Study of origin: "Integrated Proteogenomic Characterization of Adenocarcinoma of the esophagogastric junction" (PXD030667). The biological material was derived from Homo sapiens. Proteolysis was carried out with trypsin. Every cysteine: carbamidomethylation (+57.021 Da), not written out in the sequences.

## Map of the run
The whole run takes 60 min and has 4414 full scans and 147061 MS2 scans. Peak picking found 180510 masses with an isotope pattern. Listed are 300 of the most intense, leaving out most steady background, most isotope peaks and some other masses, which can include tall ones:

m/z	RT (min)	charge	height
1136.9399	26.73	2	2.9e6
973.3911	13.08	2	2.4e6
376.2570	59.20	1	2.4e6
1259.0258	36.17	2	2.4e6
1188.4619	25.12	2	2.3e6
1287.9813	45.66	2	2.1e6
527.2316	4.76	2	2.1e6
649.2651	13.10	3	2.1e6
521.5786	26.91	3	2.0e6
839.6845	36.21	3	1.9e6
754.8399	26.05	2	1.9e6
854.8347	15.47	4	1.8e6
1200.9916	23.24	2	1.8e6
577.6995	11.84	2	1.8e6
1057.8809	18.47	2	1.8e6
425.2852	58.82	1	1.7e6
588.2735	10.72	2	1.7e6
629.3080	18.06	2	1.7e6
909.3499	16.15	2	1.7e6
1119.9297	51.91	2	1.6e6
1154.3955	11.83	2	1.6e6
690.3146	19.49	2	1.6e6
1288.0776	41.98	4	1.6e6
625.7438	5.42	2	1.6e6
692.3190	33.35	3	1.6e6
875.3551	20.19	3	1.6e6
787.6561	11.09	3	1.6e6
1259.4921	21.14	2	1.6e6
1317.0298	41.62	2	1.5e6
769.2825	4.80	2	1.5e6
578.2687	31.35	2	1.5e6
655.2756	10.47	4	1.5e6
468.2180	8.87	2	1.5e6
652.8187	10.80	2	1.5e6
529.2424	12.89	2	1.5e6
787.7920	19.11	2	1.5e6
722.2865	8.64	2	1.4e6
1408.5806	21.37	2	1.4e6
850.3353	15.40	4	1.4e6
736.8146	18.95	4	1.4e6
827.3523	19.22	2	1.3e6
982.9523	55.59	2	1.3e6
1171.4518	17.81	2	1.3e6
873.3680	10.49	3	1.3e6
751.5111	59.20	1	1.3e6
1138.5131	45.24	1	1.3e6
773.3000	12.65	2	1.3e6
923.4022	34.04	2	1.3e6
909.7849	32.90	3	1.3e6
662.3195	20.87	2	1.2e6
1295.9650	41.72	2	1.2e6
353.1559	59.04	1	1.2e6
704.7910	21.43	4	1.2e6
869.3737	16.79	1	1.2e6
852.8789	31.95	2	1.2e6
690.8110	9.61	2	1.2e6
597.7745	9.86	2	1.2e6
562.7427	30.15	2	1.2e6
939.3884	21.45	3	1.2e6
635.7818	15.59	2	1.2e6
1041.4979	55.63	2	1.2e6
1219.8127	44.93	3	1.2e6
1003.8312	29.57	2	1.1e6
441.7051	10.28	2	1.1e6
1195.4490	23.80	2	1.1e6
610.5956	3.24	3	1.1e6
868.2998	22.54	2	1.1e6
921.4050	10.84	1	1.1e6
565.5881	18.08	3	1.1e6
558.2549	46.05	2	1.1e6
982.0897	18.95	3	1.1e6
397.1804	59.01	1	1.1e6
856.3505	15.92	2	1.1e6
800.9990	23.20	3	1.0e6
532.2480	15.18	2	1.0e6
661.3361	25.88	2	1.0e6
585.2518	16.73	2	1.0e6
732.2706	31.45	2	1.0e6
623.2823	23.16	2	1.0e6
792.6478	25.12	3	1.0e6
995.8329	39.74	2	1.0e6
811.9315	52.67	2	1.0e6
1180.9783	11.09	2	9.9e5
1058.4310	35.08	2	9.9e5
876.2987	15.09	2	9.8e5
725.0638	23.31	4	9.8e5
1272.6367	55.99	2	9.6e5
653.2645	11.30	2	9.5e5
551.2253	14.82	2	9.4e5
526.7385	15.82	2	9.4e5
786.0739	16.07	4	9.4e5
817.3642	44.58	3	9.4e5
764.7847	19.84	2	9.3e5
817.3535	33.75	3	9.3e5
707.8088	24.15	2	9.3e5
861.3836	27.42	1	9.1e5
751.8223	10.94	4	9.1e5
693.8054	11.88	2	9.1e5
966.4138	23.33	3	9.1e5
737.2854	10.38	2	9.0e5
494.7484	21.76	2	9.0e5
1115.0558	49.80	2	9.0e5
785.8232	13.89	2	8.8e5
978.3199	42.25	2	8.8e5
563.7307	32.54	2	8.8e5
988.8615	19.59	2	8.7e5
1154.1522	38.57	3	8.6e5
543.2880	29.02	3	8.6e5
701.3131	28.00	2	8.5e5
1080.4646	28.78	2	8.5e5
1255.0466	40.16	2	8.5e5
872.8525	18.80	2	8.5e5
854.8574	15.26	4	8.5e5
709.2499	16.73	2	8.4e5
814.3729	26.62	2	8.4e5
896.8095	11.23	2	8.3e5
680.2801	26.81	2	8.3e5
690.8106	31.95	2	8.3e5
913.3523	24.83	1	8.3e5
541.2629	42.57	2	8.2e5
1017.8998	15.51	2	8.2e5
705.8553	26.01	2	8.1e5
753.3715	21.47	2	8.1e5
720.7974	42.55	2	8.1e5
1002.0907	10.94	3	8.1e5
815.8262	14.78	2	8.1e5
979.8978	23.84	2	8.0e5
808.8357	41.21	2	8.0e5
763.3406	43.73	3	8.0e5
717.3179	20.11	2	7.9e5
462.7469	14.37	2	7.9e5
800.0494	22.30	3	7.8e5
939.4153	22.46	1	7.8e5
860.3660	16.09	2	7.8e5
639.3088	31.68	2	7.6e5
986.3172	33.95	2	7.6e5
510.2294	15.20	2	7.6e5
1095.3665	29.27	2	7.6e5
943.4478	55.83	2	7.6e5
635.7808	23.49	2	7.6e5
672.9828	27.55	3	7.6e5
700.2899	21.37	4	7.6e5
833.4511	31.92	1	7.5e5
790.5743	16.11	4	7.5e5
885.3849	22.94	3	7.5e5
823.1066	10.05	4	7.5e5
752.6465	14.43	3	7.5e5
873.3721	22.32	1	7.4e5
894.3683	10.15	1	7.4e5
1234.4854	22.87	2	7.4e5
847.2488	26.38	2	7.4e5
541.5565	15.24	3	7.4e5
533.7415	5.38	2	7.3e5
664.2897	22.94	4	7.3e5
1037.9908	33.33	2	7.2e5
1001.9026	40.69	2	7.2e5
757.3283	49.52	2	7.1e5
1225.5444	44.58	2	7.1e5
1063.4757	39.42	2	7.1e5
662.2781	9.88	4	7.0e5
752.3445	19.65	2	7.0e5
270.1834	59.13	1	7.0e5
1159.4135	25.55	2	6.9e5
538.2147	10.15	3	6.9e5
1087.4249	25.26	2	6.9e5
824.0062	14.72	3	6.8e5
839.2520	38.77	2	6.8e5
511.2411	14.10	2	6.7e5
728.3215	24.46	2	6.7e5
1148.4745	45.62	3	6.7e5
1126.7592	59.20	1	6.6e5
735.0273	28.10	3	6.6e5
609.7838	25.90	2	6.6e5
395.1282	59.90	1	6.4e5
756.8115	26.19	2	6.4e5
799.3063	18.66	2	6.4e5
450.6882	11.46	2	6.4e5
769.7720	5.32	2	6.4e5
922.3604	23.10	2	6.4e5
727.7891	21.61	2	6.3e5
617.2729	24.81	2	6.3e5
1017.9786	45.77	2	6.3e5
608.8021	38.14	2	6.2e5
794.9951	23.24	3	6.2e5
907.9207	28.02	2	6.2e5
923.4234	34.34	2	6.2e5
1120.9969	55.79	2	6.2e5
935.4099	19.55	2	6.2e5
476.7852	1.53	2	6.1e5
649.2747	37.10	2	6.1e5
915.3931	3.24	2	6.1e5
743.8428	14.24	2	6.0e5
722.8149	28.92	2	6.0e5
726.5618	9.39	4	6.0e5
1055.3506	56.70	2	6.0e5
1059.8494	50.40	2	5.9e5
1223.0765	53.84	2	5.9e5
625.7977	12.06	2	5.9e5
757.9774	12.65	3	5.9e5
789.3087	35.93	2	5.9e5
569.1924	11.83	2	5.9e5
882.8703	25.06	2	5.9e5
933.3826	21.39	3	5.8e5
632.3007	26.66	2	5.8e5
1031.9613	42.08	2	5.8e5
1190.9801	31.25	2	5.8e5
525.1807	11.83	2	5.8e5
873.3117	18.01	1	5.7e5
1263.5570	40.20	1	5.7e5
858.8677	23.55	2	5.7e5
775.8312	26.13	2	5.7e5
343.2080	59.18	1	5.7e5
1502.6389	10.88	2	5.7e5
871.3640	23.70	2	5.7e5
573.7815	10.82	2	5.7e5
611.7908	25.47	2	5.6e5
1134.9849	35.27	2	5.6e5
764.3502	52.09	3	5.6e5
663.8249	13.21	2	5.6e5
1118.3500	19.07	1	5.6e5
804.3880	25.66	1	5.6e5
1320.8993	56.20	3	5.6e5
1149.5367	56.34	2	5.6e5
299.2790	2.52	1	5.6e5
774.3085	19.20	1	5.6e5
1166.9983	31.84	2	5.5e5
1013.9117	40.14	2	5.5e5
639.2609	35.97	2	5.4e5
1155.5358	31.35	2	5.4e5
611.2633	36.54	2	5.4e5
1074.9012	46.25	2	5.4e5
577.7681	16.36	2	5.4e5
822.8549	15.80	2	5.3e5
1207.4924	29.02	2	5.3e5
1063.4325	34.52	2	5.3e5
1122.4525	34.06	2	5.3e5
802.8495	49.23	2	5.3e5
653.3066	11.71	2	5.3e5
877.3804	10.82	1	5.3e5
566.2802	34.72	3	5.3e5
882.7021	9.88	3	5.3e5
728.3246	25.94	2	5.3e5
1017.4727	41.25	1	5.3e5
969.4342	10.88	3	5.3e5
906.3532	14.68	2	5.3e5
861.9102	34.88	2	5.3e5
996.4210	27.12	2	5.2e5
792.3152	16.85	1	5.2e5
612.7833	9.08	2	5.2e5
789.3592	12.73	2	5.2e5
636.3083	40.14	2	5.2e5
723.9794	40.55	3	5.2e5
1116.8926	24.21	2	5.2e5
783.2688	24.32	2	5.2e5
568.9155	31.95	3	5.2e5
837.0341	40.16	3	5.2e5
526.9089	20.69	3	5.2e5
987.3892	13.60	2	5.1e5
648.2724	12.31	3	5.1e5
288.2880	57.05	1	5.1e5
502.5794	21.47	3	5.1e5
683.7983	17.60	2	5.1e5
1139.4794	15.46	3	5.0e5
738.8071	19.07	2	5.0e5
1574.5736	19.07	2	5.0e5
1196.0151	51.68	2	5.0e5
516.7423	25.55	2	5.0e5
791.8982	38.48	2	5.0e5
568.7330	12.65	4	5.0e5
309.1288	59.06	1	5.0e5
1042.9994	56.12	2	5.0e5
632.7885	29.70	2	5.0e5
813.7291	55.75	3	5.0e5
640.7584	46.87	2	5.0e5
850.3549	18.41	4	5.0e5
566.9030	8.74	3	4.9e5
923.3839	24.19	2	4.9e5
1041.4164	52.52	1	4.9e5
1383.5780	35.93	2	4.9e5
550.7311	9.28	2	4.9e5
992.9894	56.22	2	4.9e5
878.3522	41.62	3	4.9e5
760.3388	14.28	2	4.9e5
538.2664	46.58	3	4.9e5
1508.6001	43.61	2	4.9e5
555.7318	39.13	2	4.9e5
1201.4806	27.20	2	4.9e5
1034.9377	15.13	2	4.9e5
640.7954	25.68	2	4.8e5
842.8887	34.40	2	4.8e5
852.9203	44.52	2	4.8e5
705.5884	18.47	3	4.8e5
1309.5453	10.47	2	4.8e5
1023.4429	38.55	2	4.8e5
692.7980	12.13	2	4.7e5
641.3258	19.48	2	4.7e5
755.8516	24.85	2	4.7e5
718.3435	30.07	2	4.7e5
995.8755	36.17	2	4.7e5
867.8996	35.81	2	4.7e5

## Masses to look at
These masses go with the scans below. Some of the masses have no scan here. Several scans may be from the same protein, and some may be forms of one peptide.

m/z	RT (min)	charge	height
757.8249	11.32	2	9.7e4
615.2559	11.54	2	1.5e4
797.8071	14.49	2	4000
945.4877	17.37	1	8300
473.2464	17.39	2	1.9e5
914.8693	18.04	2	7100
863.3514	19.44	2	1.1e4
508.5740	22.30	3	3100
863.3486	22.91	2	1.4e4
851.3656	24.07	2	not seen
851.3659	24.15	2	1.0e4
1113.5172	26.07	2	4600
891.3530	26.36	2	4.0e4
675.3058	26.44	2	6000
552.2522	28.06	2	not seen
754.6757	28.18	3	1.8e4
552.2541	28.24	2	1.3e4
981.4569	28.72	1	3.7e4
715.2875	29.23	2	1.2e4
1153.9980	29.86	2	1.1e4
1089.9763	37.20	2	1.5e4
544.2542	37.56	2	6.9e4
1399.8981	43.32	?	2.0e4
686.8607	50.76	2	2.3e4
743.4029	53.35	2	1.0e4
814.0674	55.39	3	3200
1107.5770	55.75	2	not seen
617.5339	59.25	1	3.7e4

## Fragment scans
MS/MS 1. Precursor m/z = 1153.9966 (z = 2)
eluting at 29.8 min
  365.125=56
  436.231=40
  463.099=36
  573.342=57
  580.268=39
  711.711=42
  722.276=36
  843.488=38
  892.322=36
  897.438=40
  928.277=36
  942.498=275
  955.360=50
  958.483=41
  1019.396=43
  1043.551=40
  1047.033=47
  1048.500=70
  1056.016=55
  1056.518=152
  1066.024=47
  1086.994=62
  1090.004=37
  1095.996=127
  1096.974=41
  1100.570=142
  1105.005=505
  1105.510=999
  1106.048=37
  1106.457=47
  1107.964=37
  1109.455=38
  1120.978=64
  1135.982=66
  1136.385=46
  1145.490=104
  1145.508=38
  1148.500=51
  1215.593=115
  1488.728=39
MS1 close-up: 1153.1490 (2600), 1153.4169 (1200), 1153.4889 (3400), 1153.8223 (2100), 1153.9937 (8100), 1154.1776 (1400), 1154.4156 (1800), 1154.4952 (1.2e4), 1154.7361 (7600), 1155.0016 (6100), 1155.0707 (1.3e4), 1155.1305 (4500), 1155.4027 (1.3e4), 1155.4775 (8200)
Top hit: S[Phospho]KS[Phospho]PASTSSVN[Deamidated]GTPGSQLSTPR 0.90
Matched peaks: 1105.510 (prec-H3PO4++ isotope), 1105.005 (prec-H3PO4++), 942.498 (y9), 1100.570 (y11), 1215.593 (y12), 1145.490 (prec-NH3++), 573.342 (y5), 365.125 (b3-H3PO4), 1043.551 (y10), 1488.728 (y15), 1109.455 (b11-H3PO4), 463.099 (b3)

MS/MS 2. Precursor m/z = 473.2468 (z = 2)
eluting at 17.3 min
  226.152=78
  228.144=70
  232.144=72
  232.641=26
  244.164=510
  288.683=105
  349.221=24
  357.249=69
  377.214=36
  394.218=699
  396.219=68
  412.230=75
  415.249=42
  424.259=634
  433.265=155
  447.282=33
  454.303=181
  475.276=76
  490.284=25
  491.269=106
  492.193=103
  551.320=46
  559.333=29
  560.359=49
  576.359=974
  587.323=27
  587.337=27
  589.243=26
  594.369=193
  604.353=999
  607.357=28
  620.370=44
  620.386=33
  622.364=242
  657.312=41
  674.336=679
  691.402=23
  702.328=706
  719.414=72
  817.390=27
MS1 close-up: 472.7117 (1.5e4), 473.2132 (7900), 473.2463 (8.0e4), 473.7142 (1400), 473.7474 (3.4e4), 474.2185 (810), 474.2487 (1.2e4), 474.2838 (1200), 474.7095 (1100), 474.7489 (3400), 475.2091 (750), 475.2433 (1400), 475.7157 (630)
Top hit: RAPS[Phospho]PLPK 0.99
Matched peaks: 604.353 (b6-H3PO4), 702.328 (b6), 394.218 (b4-H3PO4), 674.336 (a6), 424.259 (prec-H3PO4++), 244.164 (y2), 454.303 (y4), 491.269 (b5-H3PO4), 492.193 (b4), 226.152 (y2-H2O), 228.144 (b2), 357.249 (y3), 620.370 (y6-H3PO4), 589.243 (b5), 691.402 (y7-H3PO4)

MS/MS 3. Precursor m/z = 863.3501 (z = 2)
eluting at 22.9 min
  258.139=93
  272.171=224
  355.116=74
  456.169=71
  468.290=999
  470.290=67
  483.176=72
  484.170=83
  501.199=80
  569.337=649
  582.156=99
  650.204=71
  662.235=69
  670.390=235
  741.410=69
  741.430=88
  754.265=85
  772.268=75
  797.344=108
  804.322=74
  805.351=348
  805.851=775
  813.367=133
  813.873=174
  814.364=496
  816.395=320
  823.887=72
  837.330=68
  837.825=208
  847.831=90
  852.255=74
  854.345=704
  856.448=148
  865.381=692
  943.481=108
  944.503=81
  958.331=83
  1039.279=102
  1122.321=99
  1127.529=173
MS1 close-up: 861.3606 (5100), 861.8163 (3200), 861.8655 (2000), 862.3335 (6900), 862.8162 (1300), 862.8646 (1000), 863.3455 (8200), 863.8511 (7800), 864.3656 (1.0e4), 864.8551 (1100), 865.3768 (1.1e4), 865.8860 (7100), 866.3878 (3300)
Top hit: QENEDS[Phospho]SDATTPVPR 0.90; alternatively QENEDSS[Phospho]DATTPVPR 0.05
Positional isomers that this scan does not fully resolve.
Matched peaks, assuming the first: 468.290 (y4), 854.345 (prec-H2O++), 569.337 (y5), 814.364 (prec-H3PO4++), 670.390 (y6), 272.171 (y2), 1127.529 (y11-H3PO4), 856.448 (y8), 943.481 (y9), 1039.279 (b9-NH3), 741.430 (y7), 484.170 (b4-NH3), 958.331 (b9-H3PO4), 501.199 (b4), 772.268 (b7-H3PO4), 483.176 (b4-H2O)

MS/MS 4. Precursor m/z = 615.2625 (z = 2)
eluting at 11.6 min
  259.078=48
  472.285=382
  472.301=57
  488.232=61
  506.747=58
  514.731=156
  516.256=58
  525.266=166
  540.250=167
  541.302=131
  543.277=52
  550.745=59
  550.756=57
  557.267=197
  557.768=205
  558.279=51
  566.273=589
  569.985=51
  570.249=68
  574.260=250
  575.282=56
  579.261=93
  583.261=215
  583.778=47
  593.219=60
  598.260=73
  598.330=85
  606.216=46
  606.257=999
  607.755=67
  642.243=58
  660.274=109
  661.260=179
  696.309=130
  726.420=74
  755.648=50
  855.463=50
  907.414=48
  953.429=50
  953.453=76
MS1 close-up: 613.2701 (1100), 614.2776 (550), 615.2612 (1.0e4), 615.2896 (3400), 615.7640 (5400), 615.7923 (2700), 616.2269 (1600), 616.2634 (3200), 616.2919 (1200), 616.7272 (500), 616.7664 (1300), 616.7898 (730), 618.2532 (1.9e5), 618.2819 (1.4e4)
Top hit: EM[Oxidation]EKGS[Phospho]PSLR 0.98
Matched peaks: 606.257 (prec-H2O++), 566.273 (prec-H3PO4++), 472.285 (y4), 541.302 (y5-H3PO4), 696.309 (y6), 660.274 (b6-H3PO4), 598.330 (y6-H3PO4), 953.453 (y8), 726.420 (y7-H3PO4), 550.745 (y9++), 855.463 (y8-H3PO4), 259.078 (b2-H2O)

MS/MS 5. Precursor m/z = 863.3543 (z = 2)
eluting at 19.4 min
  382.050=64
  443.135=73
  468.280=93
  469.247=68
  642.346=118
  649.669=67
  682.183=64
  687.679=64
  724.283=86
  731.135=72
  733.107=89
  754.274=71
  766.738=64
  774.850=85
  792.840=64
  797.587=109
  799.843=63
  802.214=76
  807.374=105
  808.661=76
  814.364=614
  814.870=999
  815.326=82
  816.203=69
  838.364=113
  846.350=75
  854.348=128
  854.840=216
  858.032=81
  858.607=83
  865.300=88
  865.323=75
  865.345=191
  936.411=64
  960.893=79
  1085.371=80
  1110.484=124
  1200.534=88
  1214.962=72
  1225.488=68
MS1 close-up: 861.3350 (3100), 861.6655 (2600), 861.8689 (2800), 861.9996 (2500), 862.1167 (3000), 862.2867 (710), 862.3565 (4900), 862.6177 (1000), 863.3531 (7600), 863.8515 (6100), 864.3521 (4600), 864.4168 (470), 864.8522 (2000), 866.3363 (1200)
Top hit: QENEDSSDATT[Phospho]PVPR 0.40; alternatively QENEDSSDAT[Phospho]TPVPR 0.15
Positional isomers that this scan does not fully resolve.
Matched peaks, assuming the first: 814.870 (prec-H3PO4++ isotope), 814.364 (prec-H3PO4++), 854.840 (prec-NH3++), 854.348 (prec-H2O++), 1110.484 (y10), 1225.488 (y11), 936.411 (y8)

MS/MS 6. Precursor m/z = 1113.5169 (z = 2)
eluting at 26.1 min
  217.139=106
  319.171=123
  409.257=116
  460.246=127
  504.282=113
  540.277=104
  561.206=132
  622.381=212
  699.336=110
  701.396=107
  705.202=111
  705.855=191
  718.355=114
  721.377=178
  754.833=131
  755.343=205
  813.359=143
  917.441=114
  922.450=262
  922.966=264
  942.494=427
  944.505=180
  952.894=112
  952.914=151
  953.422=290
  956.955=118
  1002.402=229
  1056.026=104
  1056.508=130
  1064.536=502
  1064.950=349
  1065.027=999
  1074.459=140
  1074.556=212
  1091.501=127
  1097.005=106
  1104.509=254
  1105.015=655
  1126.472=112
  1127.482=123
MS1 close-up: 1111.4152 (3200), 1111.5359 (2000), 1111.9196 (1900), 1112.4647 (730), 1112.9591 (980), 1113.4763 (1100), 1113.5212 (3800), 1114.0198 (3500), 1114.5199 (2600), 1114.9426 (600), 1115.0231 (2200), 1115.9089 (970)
Top hit: SKS[Phospho]PASTSSVNGTPGSQLSTPR 0.50; alternatively S[Phospho]KSPASTSSVNGTPGSQLSTPR 0.15; alternatively SKSPASTSS[Phospho]VNGTPGSQLSTPR 0.05; alternatively SKSPAS[Phospho]TSSVNGTPGSQLSTPR 0.05
Positional isomers that this scan does not fully resolve.
Matched peaks, assuming the first: 1105.015 (prec-NH3++), 1064.536 (prec-H3PO4++), 942.494 (y9), 922.450 (y19++), 1104.509 (prec-H2O++), 460.246 (y4), 1127.482 (b11 isotope), 956.955 (y20-H3PO4++), 1126.472 (b11), 701.396 (y6), 540.277 (b6-H3PO4)

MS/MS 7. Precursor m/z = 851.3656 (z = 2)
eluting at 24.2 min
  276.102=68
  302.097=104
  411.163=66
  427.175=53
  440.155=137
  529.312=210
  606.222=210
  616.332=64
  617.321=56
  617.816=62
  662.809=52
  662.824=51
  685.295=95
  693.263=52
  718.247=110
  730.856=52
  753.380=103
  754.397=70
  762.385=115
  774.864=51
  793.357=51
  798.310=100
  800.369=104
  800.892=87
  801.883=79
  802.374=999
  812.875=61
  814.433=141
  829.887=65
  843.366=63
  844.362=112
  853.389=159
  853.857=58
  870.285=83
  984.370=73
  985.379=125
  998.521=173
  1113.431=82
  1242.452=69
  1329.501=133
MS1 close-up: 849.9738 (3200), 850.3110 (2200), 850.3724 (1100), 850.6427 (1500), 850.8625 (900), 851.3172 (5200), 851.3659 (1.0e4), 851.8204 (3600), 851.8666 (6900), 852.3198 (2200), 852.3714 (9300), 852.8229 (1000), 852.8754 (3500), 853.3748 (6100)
Top hit: SGKS[Phospho]PS[Phospho]PSPTSPGSLR 0.80; alternatively S[Phospho]GKSPS[Phospho]PSPTSPGSLR 0.05
Positional isomers that this scan does not fully resolve.
Matched peaks, assuming the first: 802.374 (prec-H3PO4++), 606.222 (b6-H3PO4), 529.312 (y5), 998.521 (y10), 814.433 (y8), 440.155 (b4), 870.285 (b8-H2O), 616.332 (y6)

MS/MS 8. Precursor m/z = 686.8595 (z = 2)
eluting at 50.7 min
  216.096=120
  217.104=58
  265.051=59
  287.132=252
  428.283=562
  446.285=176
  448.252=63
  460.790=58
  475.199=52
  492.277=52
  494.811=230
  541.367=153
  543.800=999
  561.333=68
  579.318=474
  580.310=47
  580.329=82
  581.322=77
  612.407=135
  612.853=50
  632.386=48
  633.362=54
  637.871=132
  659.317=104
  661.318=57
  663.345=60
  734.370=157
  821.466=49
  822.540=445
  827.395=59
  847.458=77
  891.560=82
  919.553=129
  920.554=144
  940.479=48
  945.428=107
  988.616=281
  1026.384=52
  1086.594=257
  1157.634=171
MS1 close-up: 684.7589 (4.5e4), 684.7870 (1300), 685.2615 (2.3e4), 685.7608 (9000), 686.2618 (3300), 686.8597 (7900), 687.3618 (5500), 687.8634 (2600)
Top hit: SQAPS[Phospho]PLAIPAIK 0.99
Matched peaks: 543.800 (y10++), 428.283 (y4), 579.318 (y11++), 822.540 (y8), 988.616 (y10-H3PO4), 1086.594 (y10), 287.132 (b3), 494.811 (y10-H3PO4++), 446.285 (y9-H3PO4++), 1157.634 (y11), 734.370 (b8-H3PO4), 541.367 (y5), 612.407 (y6), 637.871 (prec-H3PO4++), 216.096 (b2), 945.428 (b9), 659.317 (int(PS[Phospho]PLAI)), 891.560 (y9-H3PO4), 847.458 (b9-H3PO4), 663.345 (b7-H3PO4)

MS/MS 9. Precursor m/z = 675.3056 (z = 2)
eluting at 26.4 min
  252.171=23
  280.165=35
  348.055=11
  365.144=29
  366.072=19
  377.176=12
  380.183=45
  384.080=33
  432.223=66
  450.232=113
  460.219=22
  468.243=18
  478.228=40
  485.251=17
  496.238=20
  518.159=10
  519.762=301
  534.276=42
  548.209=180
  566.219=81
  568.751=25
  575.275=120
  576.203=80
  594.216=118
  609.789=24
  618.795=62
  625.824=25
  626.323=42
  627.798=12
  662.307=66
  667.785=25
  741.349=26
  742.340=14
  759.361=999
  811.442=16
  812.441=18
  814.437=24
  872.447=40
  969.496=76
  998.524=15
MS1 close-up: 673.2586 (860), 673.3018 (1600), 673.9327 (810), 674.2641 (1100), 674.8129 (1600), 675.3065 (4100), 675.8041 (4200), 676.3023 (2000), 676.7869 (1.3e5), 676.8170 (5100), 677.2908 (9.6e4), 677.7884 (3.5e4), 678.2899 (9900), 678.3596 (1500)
Top hit: SPS[Phospho]PSPTSPGSLR 0.70; alternatively S[Phospho]PSPSPTSPGSLR 0.10; alternatively SPSPS[Phospho]PTSPGSLR 0.05
Positional isomers that this scan does not fully resolve.
Matched peaks, assuming the first: 626.323 (prec-H3PO4++), 534.276 (y11-H3PO4++), 814.437 (y8), 998.524 (y10), 518.159 (b5-H2O)

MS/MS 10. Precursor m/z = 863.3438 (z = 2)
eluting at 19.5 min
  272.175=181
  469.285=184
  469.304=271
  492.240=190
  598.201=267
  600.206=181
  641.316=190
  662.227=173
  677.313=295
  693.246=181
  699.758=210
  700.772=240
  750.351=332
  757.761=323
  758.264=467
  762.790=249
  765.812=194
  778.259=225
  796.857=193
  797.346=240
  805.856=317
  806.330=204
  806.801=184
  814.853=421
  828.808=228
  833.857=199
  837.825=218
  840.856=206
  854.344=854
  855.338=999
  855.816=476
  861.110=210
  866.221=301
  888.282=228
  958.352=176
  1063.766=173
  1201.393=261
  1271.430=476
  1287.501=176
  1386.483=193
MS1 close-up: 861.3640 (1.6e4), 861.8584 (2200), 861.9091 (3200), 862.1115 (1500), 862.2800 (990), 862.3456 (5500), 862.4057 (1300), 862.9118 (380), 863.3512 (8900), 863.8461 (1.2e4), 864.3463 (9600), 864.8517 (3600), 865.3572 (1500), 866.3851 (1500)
Top hit: QENEDSSDATT[Phospho]PVPR 0.40; alternatively QENEDSSDAT[Phospho]TPVPR 0.20
Positional isomers that this scan does not fully resolve.
Matched peaks, assuming the first: 854.344 (prec-H2O++), 750.351 (y6), 598.201 (b5-H2O), 888.282 (b8-NH3), 272.175 (y2), 958.352 (b9-H2O)

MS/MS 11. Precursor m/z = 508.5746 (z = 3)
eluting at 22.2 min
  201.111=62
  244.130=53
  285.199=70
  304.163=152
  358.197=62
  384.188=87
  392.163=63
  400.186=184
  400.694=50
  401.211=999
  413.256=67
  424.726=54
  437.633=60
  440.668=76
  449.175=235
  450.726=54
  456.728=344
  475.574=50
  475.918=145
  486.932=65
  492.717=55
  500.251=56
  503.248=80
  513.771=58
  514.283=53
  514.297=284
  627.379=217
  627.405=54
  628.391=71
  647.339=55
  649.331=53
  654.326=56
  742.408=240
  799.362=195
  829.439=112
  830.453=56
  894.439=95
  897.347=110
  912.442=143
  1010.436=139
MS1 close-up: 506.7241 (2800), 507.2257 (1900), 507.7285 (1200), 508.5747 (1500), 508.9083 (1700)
Top hit: RKQS[Phospho]DSDLIPER 0.95
Matched peaks: 401.211 (y3), 456.728 (b8-H3PO4++), 514.297 (y4), 742.408 (y6), 449.175 (b7++), 627.379 (y5), 799.362 (b7-H3PO4), 400.186 (b7-H3PO4++), 304.163 (y2), 475.918 (prec-H3PO4+++), 912.442 (b8-H3PO4), 1010.436 (b8), 829.439 (y7), 897.347 (b7), 384.188 (y3-NH3), 440.668 (b7-NH3++), 285.199 (b2), 413.256 (b3), 201.111 (y3++)

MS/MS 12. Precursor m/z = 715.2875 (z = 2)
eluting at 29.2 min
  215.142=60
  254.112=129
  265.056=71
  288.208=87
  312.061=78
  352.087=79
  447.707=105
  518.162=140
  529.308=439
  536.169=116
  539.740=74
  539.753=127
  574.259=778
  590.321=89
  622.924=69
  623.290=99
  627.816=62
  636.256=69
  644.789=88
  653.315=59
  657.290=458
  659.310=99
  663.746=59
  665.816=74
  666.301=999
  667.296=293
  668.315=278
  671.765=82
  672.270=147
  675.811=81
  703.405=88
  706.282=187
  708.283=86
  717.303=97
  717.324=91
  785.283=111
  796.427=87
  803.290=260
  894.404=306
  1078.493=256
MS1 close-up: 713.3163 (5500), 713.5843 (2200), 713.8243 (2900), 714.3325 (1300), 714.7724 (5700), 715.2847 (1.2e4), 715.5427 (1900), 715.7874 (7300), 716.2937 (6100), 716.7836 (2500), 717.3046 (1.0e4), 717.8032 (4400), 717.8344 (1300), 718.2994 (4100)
Top hit: SPS[Phospho]PSPTS[Phospho]PGSLR 0.80; alternatively SPS[Phospho]PSPT[Phospho]SPGSLR 0.10; alternatively S[Phospho]PSPSPTS[Phospho]PGSLR 0.05
Positional isomers that this scan does not fully resolve.
Matched peaks, assuming the first: 666.301 (prec-H3PO4++), 574.259 (y11-H3PO4++), 529.308 (y5), 894.404 (y8), 803.290 (b8-H3PO4), 1078.493 (y10), 706.282 (prec-H2O++), 518.162 (b5-H2O), 254.112 (b3-H3PO4), 539.753 (y10++), 536.169 (b5), 447.707 (y8++), 796.427 (y8-H3PO4), 288.208 (y2), 671.765 (y12++), 352.087 (b3), 265.056 (int(PS[Phospho]))

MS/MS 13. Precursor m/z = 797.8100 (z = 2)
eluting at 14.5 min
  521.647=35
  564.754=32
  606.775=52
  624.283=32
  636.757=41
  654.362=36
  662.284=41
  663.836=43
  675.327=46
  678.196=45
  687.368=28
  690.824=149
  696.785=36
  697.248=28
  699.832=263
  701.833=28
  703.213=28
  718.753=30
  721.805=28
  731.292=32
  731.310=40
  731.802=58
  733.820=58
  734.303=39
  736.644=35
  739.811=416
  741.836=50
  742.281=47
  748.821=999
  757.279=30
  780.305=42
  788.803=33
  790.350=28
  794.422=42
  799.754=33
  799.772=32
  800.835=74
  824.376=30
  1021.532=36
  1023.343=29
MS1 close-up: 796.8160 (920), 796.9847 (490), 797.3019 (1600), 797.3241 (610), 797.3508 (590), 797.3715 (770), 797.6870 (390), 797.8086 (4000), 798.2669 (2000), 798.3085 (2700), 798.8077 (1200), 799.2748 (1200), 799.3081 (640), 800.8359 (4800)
Top hit: S[Phospho]SQHGGS[Phospho]STSLASTK 0.30; alternatively SS[Phospho]QHGGS[Phospho]STSLASTK 0.05; alternatively S[Phospho]S[Phospho]QHGGSSTSLASTK 0.05
Positional isomers that this scan does not fully resolve.
Matched peaks, assuming the first: 748.821 (prec-H3PO4++), 606.775 (y12++), 794.422 (y8), 662.284 (y13-NH3++), 788.803 (prec-H2O++), 703.213 (b7-H3PO4)

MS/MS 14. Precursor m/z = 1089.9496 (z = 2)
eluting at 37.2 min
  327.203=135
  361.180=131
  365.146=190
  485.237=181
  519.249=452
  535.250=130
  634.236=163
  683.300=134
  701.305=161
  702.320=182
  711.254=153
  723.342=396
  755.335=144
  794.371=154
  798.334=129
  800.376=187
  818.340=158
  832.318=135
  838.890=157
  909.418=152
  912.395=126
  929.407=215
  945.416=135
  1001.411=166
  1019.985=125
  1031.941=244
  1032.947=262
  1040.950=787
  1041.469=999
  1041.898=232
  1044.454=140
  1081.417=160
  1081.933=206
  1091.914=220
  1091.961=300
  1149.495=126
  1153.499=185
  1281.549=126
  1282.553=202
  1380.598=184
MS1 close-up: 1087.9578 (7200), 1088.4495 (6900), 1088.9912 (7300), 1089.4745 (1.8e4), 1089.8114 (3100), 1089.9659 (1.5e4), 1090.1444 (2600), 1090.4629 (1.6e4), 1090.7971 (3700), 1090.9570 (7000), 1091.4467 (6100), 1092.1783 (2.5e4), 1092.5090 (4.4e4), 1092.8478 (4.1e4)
Top hit: S[Phospho]LSTGGSEVENEDAGFSAADR 0.40; alternatively SLSTGGS[Phospho]EVENEDAGFSAADR 0.25; alternatively SLS[Phospho]TGGSEVENEDAGFSAADR 0.25; alternatively SLST[Phospho]GGSEVENEDAGFSAADR 0.10
Positional isomers that this scan does not fully resolve.
Matched peaks, assuming the first: 1040.950 (prec-H3PO4++), 519.249 (y5), 723.342 (y7), 929.407 (b10-H3PO4), 800.376 (b9-H3PO4), 1380.598 (y13), 485.237 (b6-H3PO4), 701.305 (b8-H3PO4), 1081.417 (prec-NH3++), 818.340 (y16-H2O++), 794.371 (y8), 909.418 (y9), 755.335 (y14++), 361.180 (y3), 1281.549 (y12)

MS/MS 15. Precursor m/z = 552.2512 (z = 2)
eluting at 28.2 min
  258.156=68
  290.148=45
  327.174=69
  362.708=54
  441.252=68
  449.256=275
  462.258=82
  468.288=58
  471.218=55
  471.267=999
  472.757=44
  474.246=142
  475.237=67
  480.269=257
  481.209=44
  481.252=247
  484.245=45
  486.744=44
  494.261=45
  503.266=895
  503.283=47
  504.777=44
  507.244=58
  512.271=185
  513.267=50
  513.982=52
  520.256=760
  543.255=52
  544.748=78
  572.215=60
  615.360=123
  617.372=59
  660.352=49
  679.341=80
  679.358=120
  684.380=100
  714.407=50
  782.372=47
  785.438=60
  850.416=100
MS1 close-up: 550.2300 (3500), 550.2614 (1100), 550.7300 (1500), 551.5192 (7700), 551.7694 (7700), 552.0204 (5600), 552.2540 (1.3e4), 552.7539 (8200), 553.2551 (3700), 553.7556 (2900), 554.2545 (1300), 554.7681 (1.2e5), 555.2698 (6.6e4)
Top hit: RTS[Phospho]FPLM[Oxidation]R 0.95
Matched peaks: 503.266 (prec-H3PO4++), 520.256 (prec-CH4SO++), 474.246 (b4-H3PO4), 615.360 (y5-CH4SO), 679.358 (y5), 684.380 (b6-H3PO4), 327.174 (b3-H3PO4), 258.156 (b2), 572.215 (b4), 543.255 (prec-H2O++), 782.372 (b6)

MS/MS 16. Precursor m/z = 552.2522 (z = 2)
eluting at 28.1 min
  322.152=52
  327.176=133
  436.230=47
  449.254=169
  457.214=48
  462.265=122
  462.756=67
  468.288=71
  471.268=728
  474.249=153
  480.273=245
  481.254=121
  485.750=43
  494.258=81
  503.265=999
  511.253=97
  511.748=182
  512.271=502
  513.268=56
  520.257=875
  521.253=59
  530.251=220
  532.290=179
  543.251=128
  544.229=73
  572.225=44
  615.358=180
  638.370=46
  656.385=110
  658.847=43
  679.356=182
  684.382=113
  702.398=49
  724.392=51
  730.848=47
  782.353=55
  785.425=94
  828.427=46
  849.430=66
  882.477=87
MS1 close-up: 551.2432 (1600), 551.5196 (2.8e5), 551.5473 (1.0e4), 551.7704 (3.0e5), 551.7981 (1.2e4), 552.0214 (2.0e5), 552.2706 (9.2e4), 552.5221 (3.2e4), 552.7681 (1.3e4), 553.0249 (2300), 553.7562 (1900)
Same precursor as scan 15 and at about the same time. The peaks in common include that scan's b4, b6 and y5.
Top hit: RTS[Phospho]FPLM[Oxidation]R 0.90; alternatively RT[Phospho]SFPLM[Oxidation]R 0.10
Positional isomers that this scan does not fully resolve.
Matched peaks, assuming the first: 503.265 (prec-H3PO4++), 520.257 (prec-CH4SO++), 679.356 (y5), 615.358 (y5-CH4SO), 532.290 (y4), 474.249 (b4-H3PO4), 327.176 (b3-H3PO4), 543.251 (prec-H2O++), 684.382 (b6-H3PO4), 468.288 (y4-CH4SO), 849.430 (y7-H3PO4), 782.353 (b6), 322.152 (y2), 572.225 (b4)

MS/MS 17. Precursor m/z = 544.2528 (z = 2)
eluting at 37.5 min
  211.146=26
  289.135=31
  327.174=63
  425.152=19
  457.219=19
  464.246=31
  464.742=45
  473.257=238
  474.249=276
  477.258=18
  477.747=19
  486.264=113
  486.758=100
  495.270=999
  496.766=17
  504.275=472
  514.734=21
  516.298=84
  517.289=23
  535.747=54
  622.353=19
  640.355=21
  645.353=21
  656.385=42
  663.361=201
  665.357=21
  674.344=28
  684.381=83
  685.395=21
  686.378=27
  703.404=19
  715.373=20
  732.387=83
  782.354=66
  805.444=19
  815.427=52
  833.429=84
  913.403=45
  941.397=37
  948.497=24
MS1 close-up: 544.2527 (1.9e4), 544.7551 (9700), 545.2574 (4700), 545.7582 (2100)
Relative to scan 16, the neutral mass is about 16.00 Da lighter. Recurring here: scan 16's b6. Moved by the same mass: scan 16's y4 to 516.298, y5 to 663.361.
Top hit: RTS[Phospho]FPLMR 0.95
Matched peaks: 495.270 (prec-H3PO4++), 474.249 (b4-H3PO4), 663.361 (y5), 833.429 (y7-H3PO4), 516.298 (y4), 732.387 (y6-H3PO4), 684.381 (b6-H3PO4), 782.354 (b6), 327.174 (b3-H3PO4), 535.747 (prec-NH3++), 815.427 (b7-H3PO4), 913.403 (b7), 289.135 (y2-NH3), 425.152 (b3)

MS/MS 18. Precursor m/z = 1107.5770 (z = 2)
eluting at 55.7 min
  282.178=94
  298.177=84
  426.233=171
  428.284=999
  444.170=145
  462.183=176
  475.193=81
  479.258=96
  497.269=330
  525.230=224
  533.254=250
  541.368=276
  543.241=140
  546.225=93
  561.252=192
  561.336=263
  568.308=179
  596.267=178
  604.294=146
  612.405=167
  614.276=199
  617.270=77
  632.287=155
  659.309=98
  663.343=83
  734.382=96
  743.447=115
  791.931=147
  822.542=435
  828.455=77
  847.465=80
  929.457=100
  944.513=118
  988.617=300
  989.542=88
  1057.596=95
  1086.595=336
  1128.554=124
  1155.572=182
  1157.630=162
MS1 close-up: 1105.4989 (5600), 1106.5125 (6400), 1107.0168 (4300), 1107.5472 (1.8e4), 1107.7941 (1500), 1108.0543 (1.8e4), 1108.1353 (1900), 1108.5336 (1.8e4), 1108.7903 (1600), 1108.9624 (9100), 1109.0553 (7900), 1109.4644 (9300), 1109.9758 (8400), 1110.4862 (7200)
Against scan 8, the neutral mass is about 841.43 Da heavier. The peaks in common include scan 8's y4, y5, y6, y8, y10 and y11. Shifted by that mass: that scan's b3 to 1128.554 (b12 here).
Top hit: SSTEGVAPLSQAPS[Phospho]PLAIPAIK 0.99
Matched peaks: 428.284 (y4), 822.542 (y8), 1086.595 (y10), 497.269 (int(PLSQA)), 988.617 (y10-H3PO4), 541.368 (y5), 533.254 (a6), 614.276 (b7-H2O), 561.252 (b6), 462.183 (b5), 426.233 (int(PLSQ)), 612.405 (y6), 1157.630 (y11), 632.287 (b7), 791.931 (y15++), 604.294 (a7), 444.170 (b5-H2O), 543.241 (b6-H2O), 1128.554 (b12), 929.457 (b10), 282.178 (int(APL)), 989.542 (y9), 298.177 (int(PLS)), 475.193 (int(PS[Phospho]PL))

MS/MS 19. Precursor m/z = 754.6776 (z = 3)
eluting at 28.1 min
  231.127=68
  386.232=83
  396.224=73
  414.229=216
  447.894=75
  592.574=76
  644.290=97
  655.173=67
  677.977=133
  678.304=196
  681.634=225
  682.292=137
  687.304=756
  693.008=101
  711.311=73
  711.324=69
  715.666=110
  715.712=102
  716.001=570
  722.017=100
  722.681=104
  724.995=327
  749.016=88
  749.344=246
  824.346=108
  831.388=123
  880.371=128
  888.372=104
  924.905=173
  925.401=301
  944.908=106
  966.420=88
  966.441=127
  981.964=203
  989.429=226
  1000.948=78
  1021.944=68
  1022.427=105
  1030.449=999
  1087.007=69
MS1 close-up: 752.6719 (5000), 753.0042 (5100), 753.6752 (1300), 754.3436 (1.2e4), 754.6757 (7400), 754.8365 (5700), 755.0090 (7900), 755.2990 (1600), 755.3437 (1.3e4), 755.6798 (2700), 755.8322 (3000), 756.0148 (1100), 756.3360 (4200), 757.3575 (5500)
Top hit: TALQPLKHS[Phospho]DSKEDDGQEIA 0.30; alternatively TALQPLKHSDS[Phospho]KEDDGQEIA 0.30
Positional isomers that this scan does not fully resolve.
Matched peaks, assuming the first: 1030.449 (b18++), 925.401 (y16++ isotope), 749.344 (b13-H2O++), 414.229 (b4), 924.905 (y16++), 722.017 (prec-H3PO4+++), 749.016 (prec-NH3+++), 396.224 (b4-H2O), 1087.007 (b19++), 1021.944 (b18-NH3++)

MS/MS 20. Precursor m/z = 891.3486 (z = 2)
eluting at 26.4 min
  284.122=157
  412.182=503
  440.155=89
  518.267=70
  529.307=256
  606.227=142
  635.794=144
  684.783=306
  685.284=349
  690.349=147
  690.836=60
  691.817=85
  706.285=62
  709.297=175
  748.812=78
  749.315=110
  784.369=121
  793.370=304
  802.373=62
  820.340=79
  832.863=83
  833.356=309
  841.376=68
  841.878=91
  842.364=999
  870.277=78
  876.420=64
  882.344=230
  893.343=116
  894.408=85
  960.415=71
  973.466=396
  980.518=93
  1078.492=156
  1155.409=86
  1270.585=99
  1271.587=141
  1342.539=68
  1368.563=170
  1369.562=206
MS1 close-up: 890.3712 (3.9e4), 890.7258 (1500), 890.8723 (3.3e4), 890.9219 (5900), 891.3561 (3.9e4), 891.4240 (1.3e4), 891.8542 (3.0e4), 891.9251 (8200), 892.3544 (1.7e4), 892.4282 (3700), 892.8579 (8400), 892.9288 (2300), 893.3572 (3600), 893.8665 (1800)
Top hit: SGKS[Phospho]PS[Phospho]PSPTS[Phospho]PGSLR 0.80
Matched peaks: 842.364 (prec-H3PO4++), 529.307 (y5), 882.344 (prec-H2O++), 1078.492 (y10), 606.227 (b6-H3PO4), 980.518 (y10-H3PO4), 440.155 (b4), 1155.409 (b11-H3PO4), 894.408 (y8), 870.277 (b8-H2O), 1342.539 (y12), 706.285 (y13-H3PO4++)

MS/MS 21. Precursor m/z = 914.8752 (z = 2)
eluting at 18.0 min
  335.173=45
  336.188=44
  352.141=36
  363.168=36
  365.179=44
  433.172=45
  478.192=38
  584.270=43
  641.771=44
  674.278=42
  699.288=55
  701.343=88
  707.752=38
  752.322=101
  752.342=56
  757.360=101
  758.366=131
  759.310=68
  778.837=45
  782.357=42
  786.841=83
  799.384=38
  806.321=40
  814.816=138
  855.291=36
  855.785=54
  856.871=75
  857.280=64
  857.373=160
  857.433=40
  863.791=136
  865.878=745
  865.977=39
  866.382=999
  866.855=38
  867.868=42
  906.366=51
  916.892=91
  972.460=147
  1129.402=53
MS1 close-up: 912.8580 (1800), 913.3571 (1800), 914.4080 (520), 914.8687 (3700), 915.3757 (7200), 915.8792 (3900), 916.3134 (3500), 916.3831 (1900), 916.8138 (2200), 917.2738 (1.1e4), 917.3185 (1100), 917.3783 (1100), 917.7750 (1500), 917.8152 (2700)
Top hit: SAS[Phospho]YSSGHSQGPGPNMGK 0.45; alternatively SASYS[Phospho]SGHSQGPGPNMGK 0.15; alternatively S[Phospho]ASYSSGHSQGPGPNMGK 0.15; alternatively SASYSS[Phospho]GHSQGPGPNMGK 0.10
Positional isomers that this scan does not fully resolve.
Matched peaks, assuming the first: 866.382 (prec-H3PO4++ isotope), 865.878 (prec-H3PO4++), 972.460 (y10), 757.360 (y8), 786.841 (y16-H3PO4++), 759.310 (b8-H3PO4), 857.280 (b8), 752.342 (y15++), 1129.402 (b11), 906.366 (prec-NH3++), 335.173 (y3), 641.771 (b14-H3PO4++), 478.192 (b5-H3PO4)

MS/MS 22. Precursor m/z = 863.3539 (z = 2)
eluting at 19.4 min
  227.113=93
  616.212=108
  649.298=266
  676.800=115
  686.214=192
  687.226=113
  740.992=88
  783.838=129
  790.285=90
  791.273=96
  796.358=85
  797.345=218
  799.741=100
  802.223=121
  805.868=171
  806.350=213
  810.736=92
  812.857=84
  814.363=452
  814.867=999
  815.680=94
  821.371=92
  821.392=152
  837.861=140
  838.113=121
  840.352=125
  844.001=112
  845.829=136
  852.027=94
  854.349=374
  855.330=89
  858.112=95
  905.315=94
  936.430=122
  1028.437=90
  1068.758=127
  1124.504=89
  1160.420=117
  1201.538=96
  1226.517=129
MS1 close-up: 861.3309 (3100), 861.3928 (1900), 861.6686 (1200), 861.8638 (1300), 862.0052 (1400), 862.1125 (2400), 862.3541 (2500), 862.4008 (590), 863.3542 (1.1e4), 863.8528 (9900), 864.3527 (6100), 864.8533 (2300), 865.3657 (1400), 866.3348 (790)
Top hit: QENEDSSDATT[Phospho]PVPR 0.80; alternatively QENEDSSDAT[Phospho]TPVPR 0.10
Positional isomers that this scan does not fully resolve.
Matched peaks, assuming the first: 814.363 (prec-H3PO4++), 854.349 (prec-H2O++), 649.298 (y5), 686.214 (b6-NH3), 821.392 (y7), 936.430 (y8), 1160.420 (b11-H3PO4), 616.212 (b5), 905.315 (b8), 790.285 (b7)

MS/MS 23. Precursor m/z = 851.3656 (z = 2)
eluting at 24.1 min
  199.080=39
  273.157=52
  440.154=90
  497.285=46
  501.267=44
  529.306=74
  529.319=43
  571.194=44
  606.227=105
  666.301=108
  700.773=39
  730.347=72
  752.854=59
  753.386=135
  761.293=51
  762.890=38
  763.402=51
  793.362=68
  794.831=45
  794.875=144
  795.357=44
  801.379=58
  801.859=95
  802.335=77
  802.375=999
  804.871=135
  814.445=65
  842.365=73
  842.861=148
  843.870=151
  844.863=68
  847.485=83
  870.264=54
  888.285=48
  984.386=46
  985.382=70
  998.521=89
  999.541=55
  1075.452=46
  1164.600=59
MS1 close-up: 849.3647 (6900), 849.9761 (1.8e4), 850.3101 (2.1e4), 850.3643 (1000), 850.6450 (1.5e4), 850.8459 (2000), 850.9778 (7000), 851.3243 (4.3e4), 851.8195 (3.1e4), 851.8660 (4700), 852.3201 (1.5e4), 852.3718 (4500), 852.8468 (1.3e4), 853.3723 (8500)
Top hit: SGKS[Phospho]PS[Phospho]PSPTSPGSLR 0.90
Matched peaks: 802.375 (prec-H3PO4++), 842.861 (prec-NH3++), 666.301 (y13-H3PO4++), 606.227 (b6-H3PO4), 440.154 (b4), 998.521 (y10), 529.306 (y5), 842.365 (prec-H2O++), 730.347 (y14-H3PO4++), 814.445 (y8), 1164.600 (y12-H3PO4), 870.264 (b8-H2O), 273.157 (b3), 888.285 (b8), 1075.452 (b11-H3PO4)

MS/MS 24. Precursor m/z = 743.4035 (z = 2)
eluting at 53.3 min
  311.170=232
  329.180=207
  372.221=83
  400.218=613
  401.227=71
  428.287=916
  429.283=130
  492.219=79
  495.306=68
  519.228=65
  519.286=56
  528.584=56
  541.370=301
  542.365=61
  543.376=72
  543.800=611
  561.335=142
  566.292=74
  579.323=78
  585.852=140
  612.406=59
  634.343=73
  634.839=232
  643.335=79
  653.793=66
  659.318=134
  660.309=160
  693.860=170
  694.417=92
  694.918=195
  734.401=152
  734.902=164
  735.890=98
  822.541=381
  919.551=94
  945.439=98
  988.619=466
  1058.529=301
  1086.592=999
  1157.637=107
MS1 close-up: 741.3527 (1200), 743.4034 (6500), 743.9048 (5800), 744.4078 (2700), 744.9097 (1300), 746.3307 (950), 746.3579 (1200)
Compared with scan 8, the neutral mass is about 113.09 Da heavier. The peaks in common include scan 8's y4, y5, y6, y8, y10, y10++, y11 and y11++. Shifted by that mass: scan 8's b2 to 329.180 (b3 here), b3 to 400.218 (b4 here), b9 to 1058.529 (b10 here).
Top hit: LSQAPS[Phospho]PLAIPAIK 0.90
Matched peaks: 1086.592 (y10), 428.287 (y4), 400.218 (b4), 543.800 (y10++), 988.619 (y10-H3PO4), 822.541 (y8), 541.370 (y5), 1058.529 (b10), 311.170 (b3-H2O), 634.839 (y12-NH3++), 329.180 (b3), 734.902 (prec-NH3++), 734.401 (prec-H2O++), 659.318 (int(PS[Phospho]PLAI)), 1157.637 (y11), 945.439 (b9), 694.417 (prec-H3PO4++), 372.221 (a4), 579.323 (y11++), 566.292 (b6-H3PO4), 634.343 (y12-H2O++), 612.406 (y6)

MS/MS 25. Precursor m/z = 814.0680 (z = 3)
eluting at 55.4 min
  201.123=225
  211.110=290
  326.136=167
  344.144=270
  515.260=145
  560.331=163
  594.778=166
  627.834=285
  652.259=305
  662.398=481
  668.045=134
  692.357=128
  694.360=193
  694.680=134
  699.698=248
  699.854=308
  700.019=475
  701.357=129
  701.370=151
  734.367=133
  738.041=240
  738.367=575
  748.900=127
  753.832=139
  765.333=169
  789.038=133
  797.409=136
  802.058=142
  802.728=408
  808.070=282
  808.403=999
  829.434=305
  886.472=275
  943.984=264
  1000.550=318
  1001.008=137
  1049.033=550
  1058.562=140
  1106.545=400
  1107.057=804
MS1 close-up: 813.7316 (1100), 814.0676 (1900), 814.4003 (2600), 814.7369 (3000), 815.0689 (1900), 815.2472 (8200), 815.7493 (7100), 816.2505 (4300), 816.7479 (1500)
Top hit: EVDPNDLYIVEPLKFS[Phospho]PEKK 0.35; alternatively EVDPNDLY[Phospho]IVEPLKFSPEKK 0.25
Positional isomers that this scan does not fully resolve.
Matched peaks, assuming the first: 808.403 (prec-NH3+++), 1049.033 (y17++), 1106.545 (y18++), 652.259 (b6-H2O), 829.434 (y13++), 211.110 (b2-H2O), 808.070 (prec-H2O+++), 344.144 (b3), 699.698 (y17+++), 738.041 (y18+++), 201.123 (a2), 765.333 (b7-H2O), 326.136 (b3-H2O)

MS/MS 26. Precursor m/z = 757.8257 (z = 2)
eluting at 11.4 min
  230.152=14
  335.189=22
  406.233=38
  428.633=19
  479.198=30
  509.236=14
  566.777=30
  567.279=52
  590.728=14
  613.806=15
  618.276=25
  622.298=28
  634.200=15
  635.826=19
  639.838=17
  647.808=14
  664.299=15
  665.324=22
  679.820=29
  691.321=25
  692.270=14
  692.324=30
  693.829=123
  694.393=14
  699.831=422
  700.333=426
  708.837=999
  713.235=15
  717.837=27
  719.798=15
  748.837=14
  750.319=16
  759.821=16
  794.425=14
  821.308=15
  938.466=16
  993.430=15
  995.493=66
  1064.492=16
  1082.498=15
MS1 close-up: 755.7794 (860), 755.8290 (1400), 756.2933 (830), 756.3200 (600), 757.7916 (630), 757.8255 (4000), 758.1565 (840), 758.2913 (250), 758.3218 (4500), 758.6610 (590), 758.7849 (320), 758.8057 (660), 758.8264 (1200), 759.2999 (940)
Top hit: SS[Phospho]QHGGSSTSLASTK 0.55; alternatively S[Phospho]SQHGGSSTSLASTK 0.45
Positional isomers that this scan does not fully resolve.
Matched peaks, assuming the first: 708.837 (prec-H3PO4++), 995.493 (y11), 406.233 (y4), 566.777 (y12++), 479.198 (b5-H3PO4), 622.298 (y13-NH3++), 335.189 (y3), 665.324 (y14-H3PO4++), 938.466 (y10), 1082.498 (b12-H3PO4), 634.200 (b6), 590.728 (b12++), 230.152 (y2-H2O), 794.425 (y8)

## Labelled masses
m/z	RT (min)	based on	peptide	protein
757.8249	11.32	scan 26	SS[Phospho]QHGGSSTSLASTK (site uncertain)	DCLK1
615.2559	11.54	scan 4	EM[Oxidation]EKGS[Phospho]PSLR	TBC1D14
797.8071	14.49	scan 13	S[Phospho]SQHGGS[Phospho]STSLASTK (only a guess)	DCLK1, if the peptide is right
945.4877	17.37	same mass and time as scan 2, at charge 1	RAPS[Phospho]PLPK	UBAC1
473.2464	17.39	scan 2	RAPS[Phospho]PLPK	UBAC1
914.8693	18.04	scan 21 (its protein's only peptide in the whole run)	SAS[Phospho]YSSGHSQGPGPNMGK (site uncertain)	APLNR (rests on one peptide)
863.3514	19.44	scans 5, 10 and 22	QENEDSSDATT[Phospho]PVPR (site uncertain)	NFRKB
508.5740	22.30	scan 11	RKQS[Phospho]DSDLIPER	TBC1D14
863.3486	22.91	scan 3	QENEDS[Phospho]SDATTPVPR (site uncertain)	NFRKB
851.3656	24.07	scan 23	SGKS[Phospho]PS[Phospho]PSPTSPGSLR	DCLK1
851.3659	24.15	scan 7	SGKS[Phospho]PS[Phospho]PSPTSPGSLR (site uncertain)	DCLK1
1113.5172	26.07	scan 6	SKS[Phospho]PASTSSVNGTPGSQLSTPR (uncertain)	DCLK1, if the peptide is right
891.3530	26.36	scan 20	SGKS[Phospho]PS[Phospho]PSPTS[Phospho]PGSLR (uncertain)	DCLK1, if the peptide is right
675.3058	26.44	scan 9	SPS[Phospho]PSPTSPGSLR (site uncertain)	DCLK1
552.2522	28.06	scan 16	RTS[Phospho]FPLM[Oxidation]R (site uncertain)	SUCO
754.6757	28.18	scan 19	TALQPLKHS[Phospho]DSKEDDGQEIA (only a guess)	CD276, if the peptide is right
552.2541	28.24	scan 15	RTS[Phospho]FPLM[Oxidation]R	SUCO
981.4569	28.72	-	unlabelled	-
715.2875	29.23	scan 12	SPS[Phospho]PSPTS[Phospho]PGSLR (site uncertain)	DCLK1
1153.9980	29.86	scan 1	S[Phospho]KS[Phospho]PASTSSVN[Deamidated]GTPGSQLSTPR	DCLK1
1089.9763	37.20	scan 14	S[Phospho]LSTGGSEVENEDAGFSAADR (site uncertain)	TBC1D14
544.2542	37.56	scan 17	RTS[Phospho]FPLMR	SUCO
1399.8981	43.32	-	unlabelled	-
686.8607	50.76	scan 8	SQAPS[Phospho]PLAIPAIK	NFRKB
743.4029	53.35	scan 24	LSQAPS[Phospho]PLAIPAIK	NFRKB
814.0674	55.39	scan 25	EVDPNDLYIVEPLKFS[Phospho]PEKK (only a guess)	SUCO, if the peptide is right
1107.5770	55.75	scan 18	SSTEGVAPLSQAPS[Phospho]PLAIPAIK	NFRKB
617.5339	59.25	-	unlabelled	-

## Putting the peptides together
- Scans 1, 7, 9, 12, 23 and 26: 4 peptides of Serine/threonine-protein kinase DCLK1 (DCLK1, O15075). These scans cover residues 305-342 and 346-360 of its 740 residues. Scans 6, 13 and 20 may belong here too.
- Scans 3, 8, 18, 22 and 24: 4 peptides of Nuclear factor related to kappa-B-binding protein (NFRKB, Q6P4R8). These scans cover residues 338-359 and 489-503 of its 1299 residues. Scans 5 and 10 may belong here too.
- Scans 4, 11 and 14: 3 peptides of TBC1 domain family member 14 (TBC1D14, Q9P2M4). These scans cover residues 88-99, 439-459 and 683-692 of its 693 residues.